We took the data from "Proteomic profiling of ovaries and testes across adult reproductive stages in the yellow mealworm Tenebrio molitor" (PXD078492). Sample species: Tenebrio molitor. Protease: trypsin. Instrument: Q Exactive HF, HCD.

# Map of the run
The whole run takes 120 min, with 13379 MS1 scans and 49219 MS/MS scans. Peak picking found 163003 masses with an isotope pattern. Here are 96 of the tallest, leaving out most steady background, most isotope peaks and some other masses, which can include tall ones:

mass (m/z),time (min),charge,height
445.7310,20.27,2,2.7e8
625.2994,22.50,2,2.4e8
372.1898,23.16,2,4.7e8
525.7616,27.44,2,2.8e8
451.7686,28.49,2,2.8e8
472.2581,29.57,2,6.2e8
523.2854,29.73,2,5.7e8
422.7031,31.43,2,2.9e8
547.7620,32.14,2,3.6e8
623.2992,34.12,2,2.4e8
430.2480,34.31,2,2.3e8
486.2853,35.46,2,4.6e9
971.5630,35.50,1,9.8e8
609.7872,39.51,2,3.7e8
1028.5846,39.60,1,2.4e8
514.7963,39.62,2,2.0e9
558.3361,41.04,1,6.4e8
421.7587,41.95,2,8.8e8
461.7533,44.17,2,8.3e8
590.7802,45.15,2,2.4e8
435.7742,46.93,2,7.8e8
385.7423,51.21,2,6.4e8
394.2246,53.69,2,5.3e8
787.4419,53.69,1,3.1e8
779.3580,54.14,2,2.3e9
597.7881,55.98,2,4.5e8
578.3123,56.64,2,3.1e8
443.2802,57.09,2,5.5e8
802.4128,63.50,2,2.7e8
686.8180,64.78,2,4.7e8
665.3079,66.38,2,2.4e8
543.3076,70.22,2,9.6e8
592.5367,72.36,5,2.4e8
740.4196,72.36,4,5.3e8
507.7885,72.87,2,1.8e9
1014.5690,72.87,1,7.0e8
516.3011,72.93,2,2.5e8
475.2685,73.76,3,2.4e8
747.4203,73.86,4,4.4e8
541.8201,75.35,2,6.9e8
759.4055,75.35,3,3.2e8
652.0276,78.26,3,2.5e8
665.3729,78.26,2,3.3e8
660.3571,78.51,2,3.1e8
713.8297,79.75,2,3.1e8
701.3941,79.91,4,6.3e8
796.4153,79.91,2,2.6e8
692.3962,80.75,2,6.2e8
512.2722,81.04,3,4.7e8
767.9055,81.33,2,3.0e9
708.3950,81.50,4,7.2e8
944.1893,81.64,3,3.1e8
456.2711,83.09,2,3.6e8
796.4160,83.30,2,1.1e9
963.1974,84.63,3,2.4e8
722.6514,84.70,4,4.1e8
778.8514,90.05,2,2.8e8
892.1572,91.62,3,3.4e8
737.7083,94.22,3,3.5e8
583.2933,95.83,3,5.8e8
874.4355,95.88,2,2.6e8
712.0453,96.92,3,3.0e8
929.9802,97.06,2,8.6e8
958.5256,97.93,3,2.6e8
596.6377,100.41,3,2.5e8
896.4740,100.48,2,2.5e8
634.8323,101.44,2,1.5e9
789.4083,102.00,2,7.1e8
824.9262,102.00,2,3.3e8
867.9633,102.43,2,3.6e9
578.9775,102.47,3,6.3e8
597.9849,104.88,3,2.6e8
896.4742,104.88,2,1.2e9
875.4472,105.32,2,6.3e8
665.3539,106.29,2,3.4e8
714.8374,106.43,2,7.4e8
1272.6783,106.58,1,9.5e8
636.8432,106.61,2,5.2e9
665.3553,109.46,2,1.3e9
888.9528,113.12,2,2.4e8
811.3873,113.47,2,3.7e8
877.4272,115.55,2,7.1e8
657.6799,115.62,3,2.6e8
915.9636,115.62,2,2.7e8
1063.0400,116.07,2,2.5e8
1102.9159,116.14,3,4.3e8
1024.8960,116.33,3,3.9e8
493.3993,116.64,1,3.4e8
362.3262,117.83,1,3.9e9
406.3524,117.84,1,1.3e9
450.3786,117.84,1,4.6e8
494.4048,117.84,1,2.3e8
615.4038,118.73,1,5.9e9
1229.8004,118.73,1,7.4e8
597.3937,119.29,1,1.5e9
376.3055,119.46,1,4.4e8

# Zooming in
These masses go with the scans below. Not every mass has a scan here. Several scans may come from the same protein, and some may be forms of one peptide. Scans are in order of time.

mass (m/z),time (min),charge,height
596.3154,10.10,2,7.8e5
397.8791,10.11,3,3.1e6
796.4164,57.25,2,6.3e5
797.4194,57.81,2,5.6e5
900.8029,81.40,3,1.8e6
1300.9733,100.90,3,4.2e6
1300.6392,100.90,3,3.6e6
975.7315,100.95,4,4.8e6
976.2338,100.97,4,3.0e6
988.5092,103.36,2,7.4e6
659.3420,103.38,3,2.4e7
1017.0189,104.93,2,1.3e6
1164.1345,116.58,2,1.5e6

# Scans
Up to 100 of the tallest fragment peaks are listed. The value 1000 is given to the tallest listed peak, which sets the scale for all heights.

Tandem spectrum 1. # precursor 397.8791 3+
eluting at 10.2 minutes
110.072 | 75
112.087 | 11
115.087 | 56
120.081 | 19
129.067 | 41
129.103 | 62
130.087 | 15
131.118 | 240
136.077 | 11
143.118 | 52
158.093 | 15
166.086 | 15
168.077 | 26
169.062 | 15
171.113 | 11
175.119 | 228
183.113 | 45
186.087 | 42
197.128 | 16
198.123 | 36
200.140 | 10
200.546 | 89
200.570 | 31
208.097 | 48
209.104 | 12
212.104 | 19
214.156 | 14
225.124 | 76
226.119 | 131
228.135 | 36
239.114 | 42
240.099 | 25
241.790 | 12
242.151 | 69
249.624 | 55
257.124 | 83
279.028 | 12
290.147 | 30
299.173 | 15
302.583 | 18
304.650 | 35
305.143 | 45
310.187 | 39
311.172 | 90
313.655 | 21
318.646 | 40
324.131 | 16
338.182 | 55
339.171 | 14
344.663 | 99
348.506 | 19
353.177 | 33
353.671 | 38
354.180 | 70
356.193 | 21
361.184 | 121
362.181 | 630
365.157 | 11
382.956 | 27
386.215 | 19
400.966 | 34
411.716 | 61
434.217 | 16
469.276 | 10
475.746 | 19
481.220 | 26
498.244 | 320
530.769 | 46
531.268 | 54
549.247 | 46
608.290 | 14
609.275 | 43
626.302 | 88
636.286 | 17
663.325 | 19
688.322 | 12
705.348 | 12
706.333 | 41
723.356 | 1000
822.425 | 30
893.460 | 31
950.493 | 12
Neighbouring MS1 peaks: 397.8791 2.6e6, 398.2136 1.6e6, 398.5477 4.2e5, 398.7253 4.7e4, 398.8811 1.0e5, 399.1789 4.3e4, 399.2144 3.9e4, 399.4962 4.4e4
What each peak is:
* 175.119 = y1 +R
* 290.147 = y2 +D
* 361.184 = y3 +A
* 498.244 = y4 +H
* 249.624 = y4 2+
* 626.302 = y5 +Q
* 313.655 = y5 2+
* 723.356 = y6 +P
* 362.181 = y6 2+
* 822.425 = y7 +V
* 411.716 = y7 2+
* 893.460 = y8 +A
* 475.746 = y9 2+ +G
* 242.151 = b2 +IQ
* 299.173 = b3 +G
* 469.276 = b5 +AV
* 158.093 = y1-NH3
* 481.220 = y4-NH3
* 608.290 = y5-H2O
* 609.275 = y5-NH3
* 304.650 = y5-H2O 2+
* 305.143 = y5-NH3 2+
* 705.348 = y6-H2O
* 706.333 = y6-NH3
* 353.671 = y6-NH3 2+
* 530.769 = y10-H2O 2+
* 225.124 = b2-NH3
* 214.156 = a2
* 129.067 = int GA
* 143.118 = int AV-CO
* 171.113 = int AV
* 186.087 = int QG
* 197.128 = int VP
* 198.123 = int PQ-CO
* 209.104 = int HA
* 226.119 = int PQ
* 228.135 = int GAV
* 257.124 = int QGA
* 324.131 = int HAD
* 356.193 = int QGAV
* 434.217 = int PQHA
* 549.247 = int PQHAD
* 110.072 = imm(H)
* 112.087 = imm(R-NH3)
* 531.268 = y10-H2O 2+ isotope
Matches:
* IQGAVPQHADR | almost certain, 99%

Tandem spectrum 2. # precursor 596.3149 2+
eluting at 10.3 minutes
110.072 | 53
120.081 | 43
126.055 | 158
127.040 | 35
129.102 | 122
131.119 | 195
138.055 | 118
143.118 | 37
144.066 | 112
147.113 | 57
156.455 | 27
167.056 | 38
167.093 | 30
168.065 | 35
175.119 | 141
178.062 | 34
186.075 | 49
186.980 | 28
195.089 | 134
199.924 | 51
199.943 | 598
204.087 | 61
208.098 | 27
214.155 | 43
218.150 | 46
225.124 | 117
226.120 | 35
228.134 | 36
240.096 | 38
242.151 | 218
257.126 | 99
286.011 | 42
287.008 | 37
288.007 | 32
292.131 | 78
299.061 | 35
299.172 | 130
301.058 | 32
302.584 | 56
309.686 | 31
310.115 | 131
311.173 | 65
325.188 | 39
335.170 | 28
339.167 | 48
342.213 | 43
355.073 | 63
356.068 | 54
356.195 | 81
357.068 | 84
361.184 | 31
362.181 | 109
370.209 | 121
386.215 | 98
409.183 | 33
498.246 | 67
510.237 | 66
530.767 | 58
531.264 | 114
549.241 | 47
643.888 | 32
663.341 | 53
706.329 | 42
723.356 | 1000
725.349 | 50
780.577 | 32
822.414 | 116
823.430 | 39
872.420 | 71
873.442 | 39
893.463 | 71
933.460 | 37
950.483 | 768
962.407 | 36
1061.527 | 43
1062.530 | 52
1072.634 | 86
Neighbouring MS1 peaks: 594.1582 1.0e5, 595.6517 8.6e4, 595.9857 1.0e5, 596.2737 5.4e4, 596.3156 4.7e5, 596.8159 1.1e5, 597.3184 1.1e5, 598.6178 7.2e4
Same neutral mass as scan 1, at another charge and at about the same time. Recurring here: scan 1's b3, y1, y3, y4, y6, y6 2+, y7 and y8.
What each peak is:
* 175.119 = y1 +R
* 361.184 = y3 +AD
* 498.246 = y4 +H
* 723.356 = y6 +PQ
* 362.181 = y6 2+
* 822.414 = y7 +V
* 893.463 = y8 +A
* 950.483 = y9 +G
* 242.151 = b2 +IQ
* 299.172 = b3 +G
* 370.209 = b4 +A
* 706.329 = y6-NH3
* 933.460 = y9-NH3
* 1061.527 = y10-NH3
* 530.767 = y10-H2O 2+
* 531.264 = y10-NH3 2+
* 225.124 = b2-NH3
* 214.155 = a2
* 342.213 = a4
* 226.120 = int PQ
* 228.134 = int GAV
* 257.126 = int QGA
* 325.188 = int VPQ
* 356.195 = int QGAV
* 549.241 = int PQHAD
* 110.072 = imm(H)
* 1062.530 = y10-NH3 isotope
Matches:
* IQGAVPQHADR | almost certain, 99%

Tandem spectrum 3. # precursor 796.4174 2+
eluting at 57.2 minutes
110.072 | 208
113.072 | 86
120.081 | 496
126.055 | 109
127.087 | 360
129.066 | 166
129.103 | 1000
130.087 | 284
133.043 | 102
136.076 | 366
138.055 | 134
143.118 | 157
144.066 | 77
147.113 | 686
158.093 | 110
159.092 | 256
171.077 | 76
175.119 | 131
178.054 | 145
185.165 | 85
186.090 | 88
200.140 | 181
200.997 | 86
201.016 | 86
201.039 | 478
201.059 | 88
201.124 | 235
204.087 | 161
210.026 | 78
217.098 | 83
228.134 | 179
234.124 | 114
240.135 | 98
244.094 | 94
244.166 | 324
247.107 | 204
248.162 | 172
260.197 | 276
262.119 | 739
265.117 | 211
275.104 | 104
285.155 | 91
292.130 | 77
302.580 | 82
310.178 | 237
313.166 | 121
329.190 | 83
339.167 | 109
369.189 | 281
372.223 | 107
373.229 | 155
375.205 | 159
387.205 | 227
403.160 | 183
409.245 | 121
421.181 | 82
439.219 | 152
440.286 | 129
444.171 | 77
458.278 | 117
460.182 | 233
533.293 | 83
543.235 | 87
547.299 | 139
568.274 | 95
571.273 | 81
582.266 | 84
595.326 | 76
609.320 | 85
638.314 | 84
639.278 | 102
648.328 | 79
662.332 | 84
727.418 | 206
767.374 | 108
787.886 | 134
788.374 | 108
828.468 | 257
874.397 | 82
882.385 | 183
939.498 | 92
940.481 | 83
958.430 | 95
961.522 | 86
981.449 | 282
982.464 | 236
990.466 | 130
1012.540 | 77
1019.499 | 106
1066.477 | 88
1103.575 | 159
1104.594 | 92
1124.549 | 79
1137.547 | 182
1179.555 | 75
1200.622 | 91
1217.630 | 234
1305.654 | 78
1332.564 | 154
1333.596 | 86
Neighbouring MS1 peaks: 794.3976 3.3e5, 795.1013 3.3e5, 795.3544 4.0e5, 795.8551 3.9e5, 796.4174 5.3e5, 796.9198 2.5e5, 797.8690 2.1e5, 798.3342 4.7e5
What each peak is:
* 147.113 = y1 +K
* 244.166 = y2 +P
* 727.418 = y7
* 828.468 = y8 +T
* 1103.575 = y10 +FQ
* 1217.630 = y11 +N
* 609.320 = y11 2+
* 262.119 = b2 +FN
* 375.205 = b3 +I
* 1019.499 = b9
* 129.103 = y1-H2O
* 130.087 = y1-NH3
* 939.498 = y9-NH3
* 234.124 = a2
* 120.081 = imm(F)
Matches:
* FNINFQTGPNSKPK | almost certain, 99%

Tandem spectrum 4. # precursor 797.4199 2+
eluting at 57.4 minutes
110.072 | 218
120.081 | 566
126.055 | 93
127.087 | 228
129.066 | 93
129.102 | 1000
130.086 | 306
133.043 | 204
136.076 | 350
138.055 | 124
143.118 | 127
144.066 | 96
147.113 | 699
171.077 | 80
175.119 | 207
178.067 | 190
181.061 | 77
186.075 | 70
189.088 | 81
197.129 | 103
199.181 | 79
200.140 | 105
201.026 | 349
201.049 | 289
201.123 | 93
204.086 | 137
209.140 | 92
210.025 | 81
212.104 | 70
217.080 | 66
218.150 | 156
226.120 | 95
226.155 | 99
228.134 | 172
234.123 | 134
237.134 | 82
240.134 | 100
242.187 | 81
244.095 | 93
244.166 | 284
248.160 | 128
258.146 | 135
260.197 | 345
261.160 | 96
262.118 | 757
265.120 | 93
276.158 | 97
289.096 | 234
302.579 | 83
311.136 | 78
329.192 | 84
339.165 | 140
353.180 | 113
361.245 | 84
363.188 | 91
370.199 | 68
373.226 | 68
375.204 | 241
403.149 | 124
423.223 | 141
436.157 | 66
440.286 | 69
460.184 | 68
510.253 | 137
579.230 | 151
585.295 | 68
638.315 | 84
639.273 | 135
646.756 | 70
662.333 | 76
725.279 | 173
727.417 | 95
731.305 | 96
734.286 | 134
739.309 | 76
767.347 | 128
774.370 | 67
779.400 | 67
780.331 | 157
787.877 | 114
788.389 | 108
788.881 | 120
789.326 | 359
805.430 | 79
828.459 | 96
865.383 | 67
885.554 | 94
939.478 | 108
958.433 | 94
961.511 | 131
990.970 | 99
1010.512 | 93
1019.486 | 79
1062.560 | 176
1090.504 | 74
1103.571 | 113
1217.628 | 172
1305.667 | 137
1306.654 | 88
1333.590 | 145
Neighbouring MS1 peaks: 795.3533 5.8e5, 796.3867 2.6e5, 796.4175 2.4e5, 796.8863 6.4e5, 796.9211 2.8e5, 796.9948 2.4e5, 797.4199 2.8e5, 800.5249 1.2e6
What each peak is:
* 147.113 = y1 +K
* 244.166 = y2 +P
* 727.417 = y7
* 828.459 = y8 +T
* 1103.571 = y10 +FQ
* 1217.628 = y11 +N
* 262.118 = b2 +FN
* 375.204 = b3 +I
* 1019.486 = b9
* 129.102 = y1-H2O
* 130.086 = y1-NH3
* 226.155 = y2-H2O
* 939.478 = y9-NH3
* 234.123 = a2
* 120.081 = imm(F)
Matches:
* FNINFQTGPNSKPK at M+2 | almost certain, 99%

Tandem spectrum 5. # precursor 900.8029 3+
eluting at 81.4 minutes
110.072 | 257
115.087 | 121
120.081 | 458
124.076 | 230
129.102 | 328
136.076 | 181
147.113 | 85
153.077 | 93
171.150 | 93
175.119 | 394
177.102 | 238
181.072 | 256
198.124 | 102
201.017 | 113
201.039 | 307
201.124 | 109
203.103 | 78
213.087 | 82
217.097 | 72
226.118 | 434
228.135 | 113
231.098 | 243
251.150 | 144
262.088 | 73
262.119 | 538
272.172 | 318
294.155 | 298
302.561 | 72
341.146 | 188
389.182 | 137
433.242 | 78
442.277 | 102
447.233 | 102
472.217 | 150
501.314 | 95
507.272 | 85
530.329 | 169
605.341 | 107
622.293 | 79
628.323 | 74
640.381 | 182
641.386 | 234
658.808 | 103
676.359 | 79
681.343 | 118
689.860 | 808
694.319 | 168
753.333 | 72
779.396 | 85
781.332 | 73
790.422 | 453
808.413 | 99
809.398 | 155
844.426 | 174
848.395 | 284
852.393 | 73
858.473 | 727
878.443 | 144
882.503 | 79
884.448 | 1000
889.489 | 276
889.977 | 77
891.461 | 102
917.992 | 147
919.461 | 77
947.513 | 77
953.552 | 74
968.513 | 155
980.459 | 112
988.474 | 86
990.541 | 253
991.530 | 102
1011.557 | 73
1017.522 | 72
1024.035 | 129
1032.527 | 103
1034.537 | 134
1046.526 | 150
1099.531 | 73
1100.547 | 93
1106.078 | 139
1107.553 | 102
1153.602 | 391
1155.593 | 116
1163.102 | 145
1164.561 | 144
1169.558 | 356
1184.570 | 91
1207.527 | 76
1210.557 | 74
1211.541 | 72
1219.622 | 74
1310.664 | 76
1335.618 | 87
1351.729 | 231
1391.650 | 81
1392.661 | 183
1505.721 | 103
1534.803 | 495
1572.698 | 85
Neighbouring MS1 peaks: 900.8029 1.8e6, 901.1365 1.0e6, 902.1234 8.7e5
What each peak is:
* 175.119 = y1 +R
* 1011.557 = y9
* 1351.729 = y12 +PKD
* 889.489 = y16 2+
* 917.992 = y17 2+ +G
* 968.513 = y18 2+ +T
* 1106.078 = y20 2+ +FQ
* 1163.102 = y21 2+ +N
* 262.119 = b2 +FN
* 988.474 = b18 2+
* 1024.035 = y19-NH3 2+
* 472.217 = b4-NH3
* 848.395 = b7-NH3
* 110.072 = imm(H)
* 120.081 = imm(F)
Matches:
* FNINFQTGPNSKPKDDTALHLSVR at M+1 | highly likely, 90%

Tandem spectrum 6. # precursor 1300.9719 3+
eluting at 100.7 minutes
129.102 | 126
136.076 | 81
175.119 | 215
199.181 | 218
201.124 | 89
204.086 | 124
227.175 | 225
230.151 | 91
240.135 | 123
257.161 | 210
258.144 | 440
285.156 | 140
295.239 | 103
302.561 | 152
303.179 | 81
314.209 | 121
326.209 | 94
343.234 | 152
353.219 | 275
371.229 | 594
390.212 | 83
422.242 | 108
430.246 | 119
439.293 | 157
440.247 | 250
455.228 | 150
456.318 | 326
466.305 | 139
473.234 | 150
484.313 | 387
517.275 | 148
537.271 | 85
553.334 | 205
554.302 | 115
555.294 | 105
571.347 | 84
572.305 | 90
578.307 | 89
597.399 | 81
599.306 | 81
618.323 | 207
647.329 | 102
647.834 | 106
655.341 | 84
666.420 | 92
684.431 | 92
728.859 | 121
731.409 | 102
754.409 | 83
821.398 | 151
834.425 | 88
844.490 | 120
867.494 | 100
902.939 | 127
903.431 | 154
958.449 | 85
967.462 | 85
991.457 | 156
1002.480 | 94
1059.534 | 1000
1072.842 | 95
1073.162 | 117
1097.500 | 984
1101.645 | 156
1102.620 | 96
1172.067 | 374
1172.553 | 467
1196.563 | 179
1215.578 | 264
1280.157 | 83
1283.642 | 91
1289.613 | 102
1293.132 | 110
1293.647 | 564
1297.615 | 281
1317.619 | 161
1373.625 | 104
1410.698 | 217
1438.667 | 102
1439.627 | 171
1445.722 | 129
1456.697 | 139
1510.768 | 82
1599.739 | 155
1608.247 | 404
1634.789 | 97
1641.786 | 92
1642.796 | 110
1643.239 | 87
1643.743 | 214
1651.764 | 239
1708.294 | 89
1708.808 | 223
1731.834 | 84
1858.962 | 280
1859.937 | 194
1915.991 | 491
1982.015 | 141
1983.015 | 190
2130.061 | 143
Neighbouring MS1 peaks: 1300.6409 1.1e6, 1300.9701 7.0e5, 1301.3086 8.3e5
What each peak is:
* 175.119 = y1 +R
* 303.179 = y2 +Q
* 578.307 = y4 +FQ
* 834.425 = y6 +QQ
* 1059.534 = y8 +PQ
* 1293.647 = y10 +PH
* 647.329 = y10 2+
* 1456.697 = y11 +Y
* 728.859 = y11 2+
* 1641.786 = y13 +GQ
* 821.398 = y13 2+
* 902.939 = y14 2+ +Y
* 1002.480 = y16 2+ +AQ
* 1172.067 = y19 2+ +PQN
* 1215.578 = y20 2+ +S
* 1317.619 = y22 2+ +GF
* 1438.667 = y24 2+ +NQ
* 1608.247 = y27 2+ +PNQ
* 1651.764 = y28 2+ +S
* 1708.294 = y29 2+ +L
* 227.175 = b2 +LL
* 314.209 = b3 +S
* 371.229 = b4 +G
* 484.313 = b5 +I
* 597.399 = b6 +L
* 684.431 = b7 +S
* 473.234 = y7-NH3 2+
* 958.449 = y15-NH3 2+
* 1599.739 = y27-NH3 2+
* 1643.239 = y28-NH3 2+
* 353.219 = b4-H2O
* 466.305 = b5-H2O
* 666.420 = b7-H2O
* 199.181 = a2
* 343.234 = a4
* 456.318 = a5
* 201.124 = int LS
* 240.135 = int LSG-H2O
* 258.144 = int LSG
* 136.076 = imm(Y)
* 647.834 = y10 2+ isotope
* 1642.796 = y13 isotope
* 1643.743 = y28-NH3 2+ isotope
* 1708.808 = y29 2+ isotope
Matches:
* LLSGILSPNQNQGFSPQNAQYGQYPHPQQQFQQR at M+2 | almost certain, 99%

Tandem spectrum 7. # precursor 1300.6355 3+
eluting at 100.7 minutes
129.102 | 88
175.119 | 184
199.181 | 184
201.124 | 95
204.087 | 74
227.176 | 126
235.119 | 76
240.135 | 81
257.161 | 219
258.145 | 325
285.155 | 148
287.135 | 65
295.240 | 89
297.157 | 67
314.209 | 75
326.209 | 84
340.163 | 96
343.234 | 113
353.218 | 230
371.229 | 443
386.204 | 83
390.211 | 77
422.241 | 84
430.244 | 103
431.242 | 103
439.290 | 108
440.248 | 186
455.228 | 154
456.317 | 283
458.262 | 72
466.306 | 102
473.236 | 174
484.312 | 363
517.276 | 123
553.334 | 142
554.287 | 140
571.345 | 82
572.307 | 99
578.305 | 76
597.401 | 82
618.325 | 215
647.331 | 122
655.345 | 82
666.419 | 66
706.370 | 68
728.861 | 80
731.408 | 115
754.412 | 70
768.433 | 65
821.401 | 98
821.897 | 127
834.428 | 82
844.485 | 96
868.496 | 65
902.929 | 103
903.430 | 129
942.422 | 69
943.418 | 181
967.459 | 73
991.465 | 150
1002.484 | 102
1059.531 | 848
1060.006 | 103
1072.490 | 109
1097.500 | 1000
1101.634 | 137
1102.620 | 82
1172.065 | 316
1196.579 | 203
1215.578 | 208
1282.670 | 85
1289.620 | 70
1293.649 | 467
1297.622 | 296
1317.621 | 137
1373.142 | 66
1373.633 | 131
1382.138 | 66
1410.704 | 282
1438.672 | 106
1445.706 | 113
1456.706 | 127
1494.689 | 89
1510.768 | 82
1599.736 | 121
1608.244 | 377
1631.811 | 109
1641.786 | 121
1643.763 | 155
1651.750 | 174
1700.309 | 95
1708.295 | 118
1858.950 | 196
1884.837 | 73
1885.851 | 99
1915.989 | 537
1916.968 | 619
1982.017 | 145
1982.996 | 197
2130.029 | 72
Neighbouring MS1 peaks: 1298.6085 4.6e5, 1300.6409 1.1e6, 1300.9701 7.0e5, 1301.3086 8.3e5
What each peak is:
* 175.119 = y1 +R
* 431.242 = y3 +QQ
* 578.305 = y4 +F
* 706.370 = y5 +Q
* 834.428 = y6 +Q
* 1059.531 = y8 +PQ
* 1196.579 = y9 +H
* 1293.649 = y10 +P
* 647.331 = y10 2+
* 1456.706 = y11 +Y
* 728.861 = y11 2+
* 1641.786 = y13 +GQ
* 821.401 = y13 2+
* 902.929 = y14 2+ +Y
* 1002.484 = y16 2+ +AQ
* 1172.065 = y19 2+ +PQN
* 1215.578 = y20 2+ +S
* 1317.621 = y22 2+ +GF
* 1438.672 = y24 2+ +NQ
* 1608.244 = y27 2+ +PNQ
* 1651.750 = y28 2+ +S
* 1708.295 = y29 2+ +L
* 227.176 = b2 +LL
* 314.209 = b3 +S
* 371.229 = b4 +G
* 484.312 = b5 +I
* 597.401 = b6 +L
* 473.236 = y7-NH3 2+
* 1373.142 = y23-NH3 2+
* 1599.736 = y27-NH3 2+
* 353.218 = b4-H2O
* 466.306 = b5-H2O
* 666.419 = b7-H2O
* 199.181 = a2
* 343.234 = a4
* 456.317 = a5
* 240.135 = int LSG-H2O
* 258.145 = int LSG
* 340.163 = int PNQ
* 821.897 = y13 2+ isotope
* 903.430 = y14 2+ isotope
* 1373.633 = y23-NH3 2+ isotope
Matches:
* LLSGILSPNQNQGFSPQNAQYGQYPHPQQQFQQR at M+1 | highly likely, 90%

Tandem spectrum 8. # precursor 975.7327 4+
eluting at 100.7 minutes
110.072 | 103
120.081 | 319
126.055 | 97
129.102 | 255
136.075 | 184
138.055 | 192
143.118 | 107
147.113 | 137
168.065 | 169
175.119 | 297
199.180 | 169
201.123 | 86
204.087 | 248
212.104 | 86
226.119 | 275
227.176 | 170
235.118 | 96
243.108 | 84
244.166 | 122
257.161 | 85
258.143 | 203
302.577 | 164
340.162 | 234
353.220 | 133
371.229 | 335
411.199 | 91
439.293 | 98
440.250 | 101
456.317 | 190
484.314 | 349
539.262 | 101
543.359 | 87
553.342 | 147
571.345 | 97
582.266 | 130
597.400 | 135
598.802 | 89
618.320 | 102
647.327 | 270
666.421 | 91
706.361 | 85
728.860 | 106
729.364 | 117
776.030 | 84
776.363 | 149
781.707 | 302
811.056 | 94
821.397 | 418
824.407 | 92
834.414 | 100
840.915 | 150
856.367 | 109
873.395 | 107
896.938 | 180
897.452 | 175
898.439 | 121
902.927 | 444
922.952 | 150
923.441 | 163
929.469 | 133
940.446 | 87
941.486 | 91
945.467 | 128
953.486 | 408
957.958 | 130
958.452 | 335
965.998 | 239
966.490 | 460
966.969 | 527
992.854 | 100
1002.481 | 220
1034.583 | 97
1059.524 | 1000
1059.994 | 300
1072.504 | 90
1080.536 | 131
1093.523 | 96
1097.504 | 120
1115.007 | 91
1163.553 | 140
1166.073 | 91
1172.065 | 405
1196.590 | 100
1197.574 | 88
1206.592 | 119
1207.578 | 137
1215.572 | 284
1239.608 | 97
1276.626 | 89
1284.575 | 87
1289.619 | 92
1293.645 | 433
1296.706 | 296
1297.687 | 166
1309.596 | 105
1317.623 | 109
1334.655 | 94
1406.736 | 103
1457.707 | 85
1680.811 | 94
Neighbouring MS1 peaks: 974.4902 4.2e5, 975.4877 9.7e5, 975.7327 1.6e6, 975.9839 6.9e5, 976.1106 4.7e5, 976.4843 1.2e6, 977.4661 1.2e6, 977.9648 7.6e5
What each peak is:
* 175.119 = y1 +R
* 706.361 = y5
* 834.414 = y6 +Q
* 1059.524 = y8 +PQ
* 1196.590 = y9 +H
* 598.802 = y9 2+
* 1293.645 = y10 +P
* 647.327 = y10 2+
* 728.860 = y11 2+ +Y
* 821.397 = y13 2+ +GQ
* 902.927 = y14 2+ +Y
* 966.969 = y15 2+ +Q
* 1002.481 = y16 2+ +A
* 1172.065 = y19 2+ +PQN
* 781.707 = y19 3+
* 1215.572 = y20 2+ +S
* 1317.623 = y22 2+ +GF
* 1072.504 = y27 3+
* 227.176 = b2 +LL
* 371.229 = b4 +SG
* 484.314 = b5 +I
* 597.400 = b6 +L
* 945.467 = y7-NH3
* 1276.626 = y10-NH3
* 958.452 = y15-NH3 2+
* 1115.007 = y18-NH3 2+
* 1163.553 = y19-NH3 2+
* 353.220 = b4-H2O
* 666.421 = b7-H2O
* 199.180 = a2
* 456.317 = a5
* 201.123 = int LS
* 212.104 = int PN
* 226.119 = int PQ
* 235.118 = int PH
* 243.108 = int NQ
* 340.162 = int PNQ
* 411.199 = int PQNA
* 539.262 = int PQNAQ
* 582.266 = int PNQNQ
* 110.072 = imm(H)
* 120.081 = imm(F)
* 136.075 = imm(Y)
* 729.364 = y11 2+ isotope
Matches:
* LLSGILSPNQNQGFSPQNAQYGQYPHPQQQFQQR at M+1 | highly likely, 95%

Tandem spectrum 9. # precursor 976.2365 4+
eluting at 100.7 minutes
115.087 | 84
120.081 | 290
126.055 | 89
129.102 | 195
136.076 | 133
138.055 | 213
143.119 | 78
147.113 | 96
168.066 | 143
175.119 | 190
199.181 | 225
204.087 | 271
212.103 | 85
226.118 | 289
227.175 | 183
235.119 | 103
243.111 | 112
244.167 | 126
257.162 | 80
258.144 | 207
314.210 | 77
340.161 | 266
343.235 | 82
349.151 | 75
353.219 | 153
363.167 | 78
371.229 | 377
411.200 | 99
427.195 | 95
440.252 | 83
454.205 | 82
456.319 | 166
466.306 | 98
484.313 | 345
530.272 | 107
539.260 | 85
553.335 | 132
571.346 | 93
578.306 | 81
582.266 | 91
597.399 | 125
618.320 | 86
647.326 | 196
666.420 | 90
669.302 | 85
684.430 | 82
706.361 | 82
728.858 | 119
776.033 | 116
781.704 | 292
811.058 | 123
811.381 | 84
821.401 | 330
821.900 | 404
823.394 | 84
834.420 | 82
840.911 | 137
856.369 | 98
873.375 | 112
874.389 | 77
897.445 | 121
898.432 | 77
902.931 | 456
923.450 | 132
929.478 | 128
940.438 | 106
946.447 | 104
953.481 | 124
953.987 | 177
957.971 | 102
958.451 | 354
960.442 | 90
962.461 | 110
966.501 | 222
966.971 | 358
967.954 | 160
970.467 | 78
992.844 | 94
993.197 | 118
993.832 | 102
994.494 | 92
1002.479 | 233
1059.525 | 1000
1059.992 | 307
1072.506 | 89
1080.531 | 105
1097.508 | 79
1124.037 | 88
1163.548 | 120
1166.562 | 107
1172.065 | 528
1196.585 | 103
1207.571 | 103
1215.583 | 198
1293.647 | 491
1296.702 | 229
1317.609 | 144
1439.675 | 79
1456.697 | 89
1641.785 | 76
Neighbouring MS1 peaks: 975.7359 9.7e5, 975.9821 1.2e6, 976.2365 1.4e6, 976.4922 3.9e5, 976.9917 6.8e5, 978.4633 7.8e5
What each peak is:
* 175.119 = y1 +R
* 578.306 = y4 +FQQ
* 706.361 = y5 +Q
* 834.420 = y6 +Q
* 1059.525 = y8 +PQ
* 530.272 = y8 2+
* 1196.585 = y9 +H
* 1293.647 = y10 +P
* 647.326 = y10 2+
* 1456.697 = y11 +Y
* 728.858 = y11 2+
* 1641.785 = y13 +GQ
* 821.401 = y13 2+
* 902.931 = y14 2+ +Y
* 966.971 = y15 2+ +Q
* 1002.479 = y16 2+ +A
* 1172.065 = y19 2+ +PQN
* 781.704 = y19 3+
* 1215.583 = y20 2+ +S
* 1317.609 = y22 2+ +GF
* 1072.506 = y27 3+
* 227.175 = b2 +LL
* 314.210 = b3 +S
* 371.229 = b4 +G
* 484.313 = b5 +I
* 597.399 = b6 +L
* 684.430 = b7 +S
* 1439.675 = y11-NH3
* 958.451 = y15-NH3 2+
* 1163.548 = y19-NH3 2+
* 353.219 = b4-H2O
* 466.306 = b5-H2O
* 666.420 = b7-H2O
* 199.181 = a2
* 343.235 = a4
* 456.319 = a5
* 212.103 = int PN
* 226.118 = int PQ
* 235.119 = int PH
* 243.111 = int NQ
* 258.144 = int LSG
* 340.161 = int PNQ
* 349.151 = int QYG
* 363.167 = int AQY
* 411.200 = int PQNA
* 427.195 = int SPNQ
* 454.205 = int PNQN
* 539.260 = int PQNAQ
* 582.266 = int PNQNQ
* 120.081 = imm(F)
* 136.076 = imm(Y)
* 821.900 = y13 2+ isotope
Matches:
* LLSGILSPNQNQGFSPQNAQYGQYPHPQQQFQQR at M+3 | highly likely, 95%

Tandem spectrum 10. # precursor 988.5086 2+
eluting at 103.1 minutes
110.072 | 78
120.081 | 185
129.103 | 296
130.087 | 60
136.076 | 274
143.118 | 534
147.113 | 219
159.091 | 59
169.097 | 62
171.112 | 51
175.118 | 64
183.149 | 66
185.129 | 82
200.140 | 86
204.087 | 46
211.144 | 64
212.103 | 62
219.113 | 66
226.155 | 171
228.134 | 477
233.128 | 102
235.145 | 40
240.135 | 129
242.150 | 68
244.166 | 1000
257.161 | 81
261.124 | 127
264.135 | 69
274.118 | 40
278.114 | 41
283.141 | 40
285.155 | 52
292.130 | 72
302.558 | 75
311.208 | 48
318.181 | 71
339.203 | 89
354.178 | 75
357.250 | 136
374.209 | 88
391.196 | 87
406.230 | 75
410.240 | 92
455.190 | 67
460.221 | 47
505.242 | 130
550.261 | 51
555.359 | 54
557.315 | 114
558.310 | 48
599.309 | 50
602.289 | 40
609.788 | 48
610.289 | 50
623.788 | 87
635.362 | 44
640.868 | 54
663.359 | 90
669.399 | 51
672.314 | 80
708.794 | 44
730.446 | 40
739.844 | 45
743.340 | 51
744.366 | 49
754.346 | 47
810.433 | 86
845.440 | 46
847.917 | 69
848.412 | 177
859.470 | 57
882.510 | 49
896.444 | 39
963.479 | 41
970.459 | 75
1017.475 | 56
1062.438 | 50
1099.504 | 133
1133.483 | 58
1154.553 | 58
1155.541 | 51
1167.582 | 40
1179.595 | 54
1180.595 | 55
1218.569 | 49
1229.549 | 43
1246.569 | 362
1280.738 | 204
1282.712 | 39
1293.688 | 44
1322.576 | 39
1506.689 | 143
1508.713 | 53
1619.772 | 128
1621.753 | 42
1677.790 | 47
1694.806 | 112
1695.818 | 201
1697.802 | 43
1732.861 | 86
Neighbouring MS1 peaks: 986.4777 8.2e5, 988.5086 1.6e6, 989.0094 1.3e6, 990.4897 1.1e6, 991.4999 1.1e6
What each peak is:
* 147.113 = y1 +K
* 244.166 = y2 +P
* 357.250 = y3 +I
* 730.446 = y6 +PYI
* 896.444 = y15 2+
* 185.129 = b2 +IA
* 663.359 = b7
* 810.433 = b8 +F
* 970.459 = b9 +C(cam)
* 1099.504 = b10 +E
* 550.261 = b10 2+
* 1246.569 = b11 +F
* 623.788 = b11 2+
* 672.314 = b12 2+ +P
* 1506.689 = b13 +Y
* 1619.772 = b14 +I
* 1732.861 = b15 +I
* 129.103 = y1-H2O
* 130.087 = y1-NH3
* 226.155 = y2-H2O
* 1229.549 = b11-NH3
* 635.362 = a7
* 1218.569 = a11
* 285.155 = int ING
* 374.209 = int PYI
* 110.072 = imm(H)
* 120.081 = imm(F)
* 136.076 = imm(Y)
Matches:
* IAINGGHFC(cam)EFPYIIPK | almost certain, 99%

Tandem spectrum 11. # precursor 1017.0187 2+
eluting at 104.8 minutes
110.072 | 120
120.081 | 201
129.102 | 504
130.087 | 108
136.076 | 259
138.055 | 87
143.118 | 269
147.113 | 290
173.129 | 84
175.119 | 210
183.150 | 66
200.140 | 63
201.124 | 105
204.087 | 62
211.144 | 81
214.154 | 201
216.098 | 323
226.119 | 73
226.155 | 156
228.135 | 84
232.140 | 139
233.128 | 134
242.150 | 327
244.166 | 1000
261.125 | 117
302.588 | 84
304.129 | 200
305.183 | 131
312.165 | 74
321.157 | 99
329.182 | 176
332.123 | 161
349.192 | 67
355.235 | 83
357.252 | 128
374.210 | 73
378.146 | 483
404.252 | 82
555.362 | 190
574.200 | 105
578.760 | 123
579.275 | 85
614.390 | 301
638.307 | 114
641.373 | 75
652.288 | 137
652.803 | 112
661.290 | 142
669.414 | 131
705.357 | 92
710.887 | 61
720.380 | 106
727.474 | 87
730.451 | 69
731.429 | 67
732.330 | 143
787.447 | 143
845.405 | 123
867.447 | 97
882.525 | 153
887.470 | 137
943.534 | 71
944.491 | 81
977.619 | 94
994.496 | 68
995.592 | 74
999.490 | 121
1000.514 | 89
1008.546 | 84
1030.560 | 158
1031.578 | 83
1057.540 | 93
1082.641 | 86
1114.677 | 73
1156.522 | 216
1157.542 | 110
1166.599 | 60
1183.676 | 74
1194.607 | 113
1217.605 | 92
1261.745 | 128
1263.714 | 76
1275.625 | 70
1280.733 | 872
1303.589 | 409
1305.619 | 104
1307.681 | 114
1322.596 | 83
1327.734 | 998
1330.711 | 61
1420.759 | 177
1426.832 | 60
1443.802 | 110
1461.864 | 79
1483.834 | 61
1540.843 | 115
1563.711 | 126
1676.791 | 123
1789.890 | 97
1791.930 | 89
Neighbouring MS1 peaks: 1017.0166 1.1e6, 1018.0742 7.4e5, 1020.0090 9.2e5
Compared with scan 10, this peptide measures about 57.02 Da heavier. Recurring here: scan 10's y1, y2, y3 and y6. Moved by the same mass, divided by the ion's charge: scan 10's b2 to 242.150, b7 to 720.380, b8 to 867.447, b10 to 1156.522, b10 2+ to 578.760.
What each peak is:
* 147.113 = y1 +K
* 244.166 = y2 +P
* 357.252 = y3 +I
* 730.451 = y6 +PYI
* 1166.599 = y9 +C(cam)EF
* 242.150 = b2 +(cam)-IA
* 355.235 = b3 +I
* 720.380 = b7
* 867.447 = b8 +F
* 1156.522 = b10 +C(cam)E
* 578.760 = b10 2+
* 1303.589 = b11 +F
* 1563.711 = b13 +PY
* 1676.791 = b14 +I
* 1789.890 = b15 +I
* 129.102 = y1-H2O
* 130.087 = y1-NH3
* 226.155 = y2-H2O
* 143.118 = a1
* 214.154 = a2
* 374.210 = int PYI
* 110.072 = imm(H)
* 120.081 = imm(F)
* 136.076 = imm(Y)
Matches:
* (cam)-IAINGGHFC(cam)EFPYIIPK | about even, 60%
* anything else | about even, 40%

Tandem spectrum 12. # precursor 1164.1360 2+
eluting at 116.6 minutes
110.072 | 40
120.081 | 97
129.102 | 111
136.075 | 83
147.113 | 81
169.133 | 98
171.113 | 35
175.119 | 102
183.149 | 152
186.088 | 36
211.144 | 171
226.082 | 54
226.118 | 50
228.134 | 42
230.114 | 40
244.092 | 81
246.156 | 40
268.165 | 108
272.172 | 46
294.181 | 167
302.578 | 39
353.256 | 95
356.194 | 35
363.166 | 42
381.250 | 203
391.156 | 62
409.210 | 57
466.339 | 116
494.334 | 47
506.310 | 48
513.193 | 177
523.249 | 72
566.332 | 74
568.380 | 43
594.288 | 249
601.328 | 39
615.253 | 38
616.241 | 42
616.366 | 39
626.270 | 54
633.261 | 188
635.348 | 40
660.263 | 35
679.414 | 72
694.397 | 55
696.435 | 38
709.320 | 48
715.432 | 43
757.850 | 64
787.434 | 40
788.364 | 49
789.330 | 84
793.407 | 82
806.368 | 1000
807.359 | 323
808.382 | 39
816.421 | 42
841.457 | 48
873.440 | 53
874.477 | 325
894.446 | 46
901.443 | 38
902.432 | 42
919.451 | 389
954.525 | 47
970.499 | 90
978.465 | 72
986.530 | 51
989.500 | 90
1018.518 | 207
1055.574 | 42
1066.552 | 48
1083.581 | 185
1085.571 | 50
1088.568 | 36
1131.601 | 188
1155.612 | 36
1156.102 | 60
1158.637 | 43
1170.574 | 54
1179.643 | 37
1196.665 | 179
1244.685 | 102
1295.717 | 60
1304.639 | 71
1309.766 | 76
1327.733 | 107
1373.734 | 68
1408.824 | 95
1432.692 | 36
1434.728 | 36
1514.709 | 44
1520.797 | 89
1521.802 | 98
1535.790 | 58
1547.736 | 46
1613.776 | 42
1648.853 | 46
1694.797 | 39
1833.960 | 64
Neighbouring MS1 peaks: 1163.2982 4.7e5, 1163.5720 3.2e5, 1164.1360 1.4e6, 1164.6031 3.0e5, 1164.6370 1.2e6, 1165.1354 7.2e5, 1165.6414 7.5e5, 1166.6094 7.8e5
What each peak is:
* 147.113 = y1 +K
* 294.181 = y2 +F
* 409.210 = y3 +D
* 523.249 = y4 +N
* 594.288 = y5 +A
* 709.320 = y6 +D
* 806.368 = y7 +P
* 919.451 = y8 +L
* 1018.518 = y9 +V
* 1131.601 = y10 +I
* 1244.685 = y11 +I
* 1373.734 = y12 +E
* 1520.797 = y13 +F
* 1648.853 = y14 +Q
* 211.144 = b2 +LP
* 381.250 = b4 +IG
* 494.334 = b5 +L
* 679.414 = b7 +GQ
* 1083.581 = b10 +QFE
* 1196.665 = b11 +I
* 1408.824 = b13 +IV
* 129.102 = y1-H2O
* 788.364 = y7-H2O
* 901.443 = y8-H2O
* 902.432 = y8-NH3
* 816.421 = y14-NH3 2+
* 1066.552 = b10-NH3
* 1179.643 = b11-NH3
* 183.149 = a2
* 353.256 = a4
* 466.339 = a5
* 1155.612 = prec-NH3 2+
* 171.113 = int IG
* 186.088 = int GQ
* 228.134 = int GLG
* 268.165 = int PIG
* 356.194 = int GLGQ
* 513.193 = int PDAND
* 566.332 = int PIGLGQ
* 660.263 = int PDANDF
* 120.081 = imm(F)
* 1521.802 = y13 isotope
Matches:
* LPIGLGQQFEIIVLPDANDFK | almost certain, 99%

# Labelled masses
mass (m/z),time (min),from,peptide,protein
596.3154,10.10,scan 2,IQGAVPQHADR,Galectin (A0A8J6HJI9)
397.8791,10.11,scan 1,IQGAVPQHADR,Galectin (A0A8J6HJI9)
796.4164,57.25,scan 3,FNINFQTGPNSKPK,Galectin (A0A8J6HJI9)
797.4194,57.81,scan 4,FNINFQTGPNSKPK at M+2,Galectin (A0A8J6HJI9)
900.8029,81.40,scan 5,FNINFQTGPNSKPKDDTALHLSVR at M+1,Galectin (A0A8J6HJI9)
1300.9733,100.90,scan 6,LLSGILSPNQNQGFSPQNAQYGQYPHPQQQFQQR at M+2,Galectin (A0A8J6HJI9)
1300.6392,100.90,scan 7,LLSGILSPNQNQGFSPQNAQYGQYPHPQQQFQQR at M+1,Galectin (A0A8J6HJI9)
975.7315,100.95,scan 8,LLSGILSPNQNQGFSPQNAQYGQYPHPQQQFQQR at M+1,Galectin (A0A8J6HJI9)
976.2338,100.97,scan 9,LLSGILSPNQNQGFSPQNAQYGQYPHPQQQFQQR at M+3,Galectin (A0A8J6HJI9)
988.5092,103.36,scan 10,IAINGGHFC(cam)EFPYIIPK,Galectin (A0A8J6HJI9)
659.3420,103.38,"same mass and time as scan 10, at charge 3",IAINGGHFC(cam)EFPYIIPK,Galectin (A0A8J6HJI9)
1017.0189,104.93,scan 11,(cam)-IAINGGHFC(cam)EFPYIIPK (uncertain),"Galectin (A0A8J6HJI9), if the peptide is right"
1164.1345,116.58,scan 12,LPIGLGQQFEIIVLPDANDFK,Galectin (A0A8J6HJI9)

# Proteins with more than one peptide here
- Scans 1, 2, 3, 4, 5, 6, 7, 8, 9, 10 and 12: 6 peptides of Galectin (GEV33_007001, A0A8J6HJI9). These scans cover residues 28-62, 87-124 and 267-300 of its 362 residues. Scan 11 may belong here too.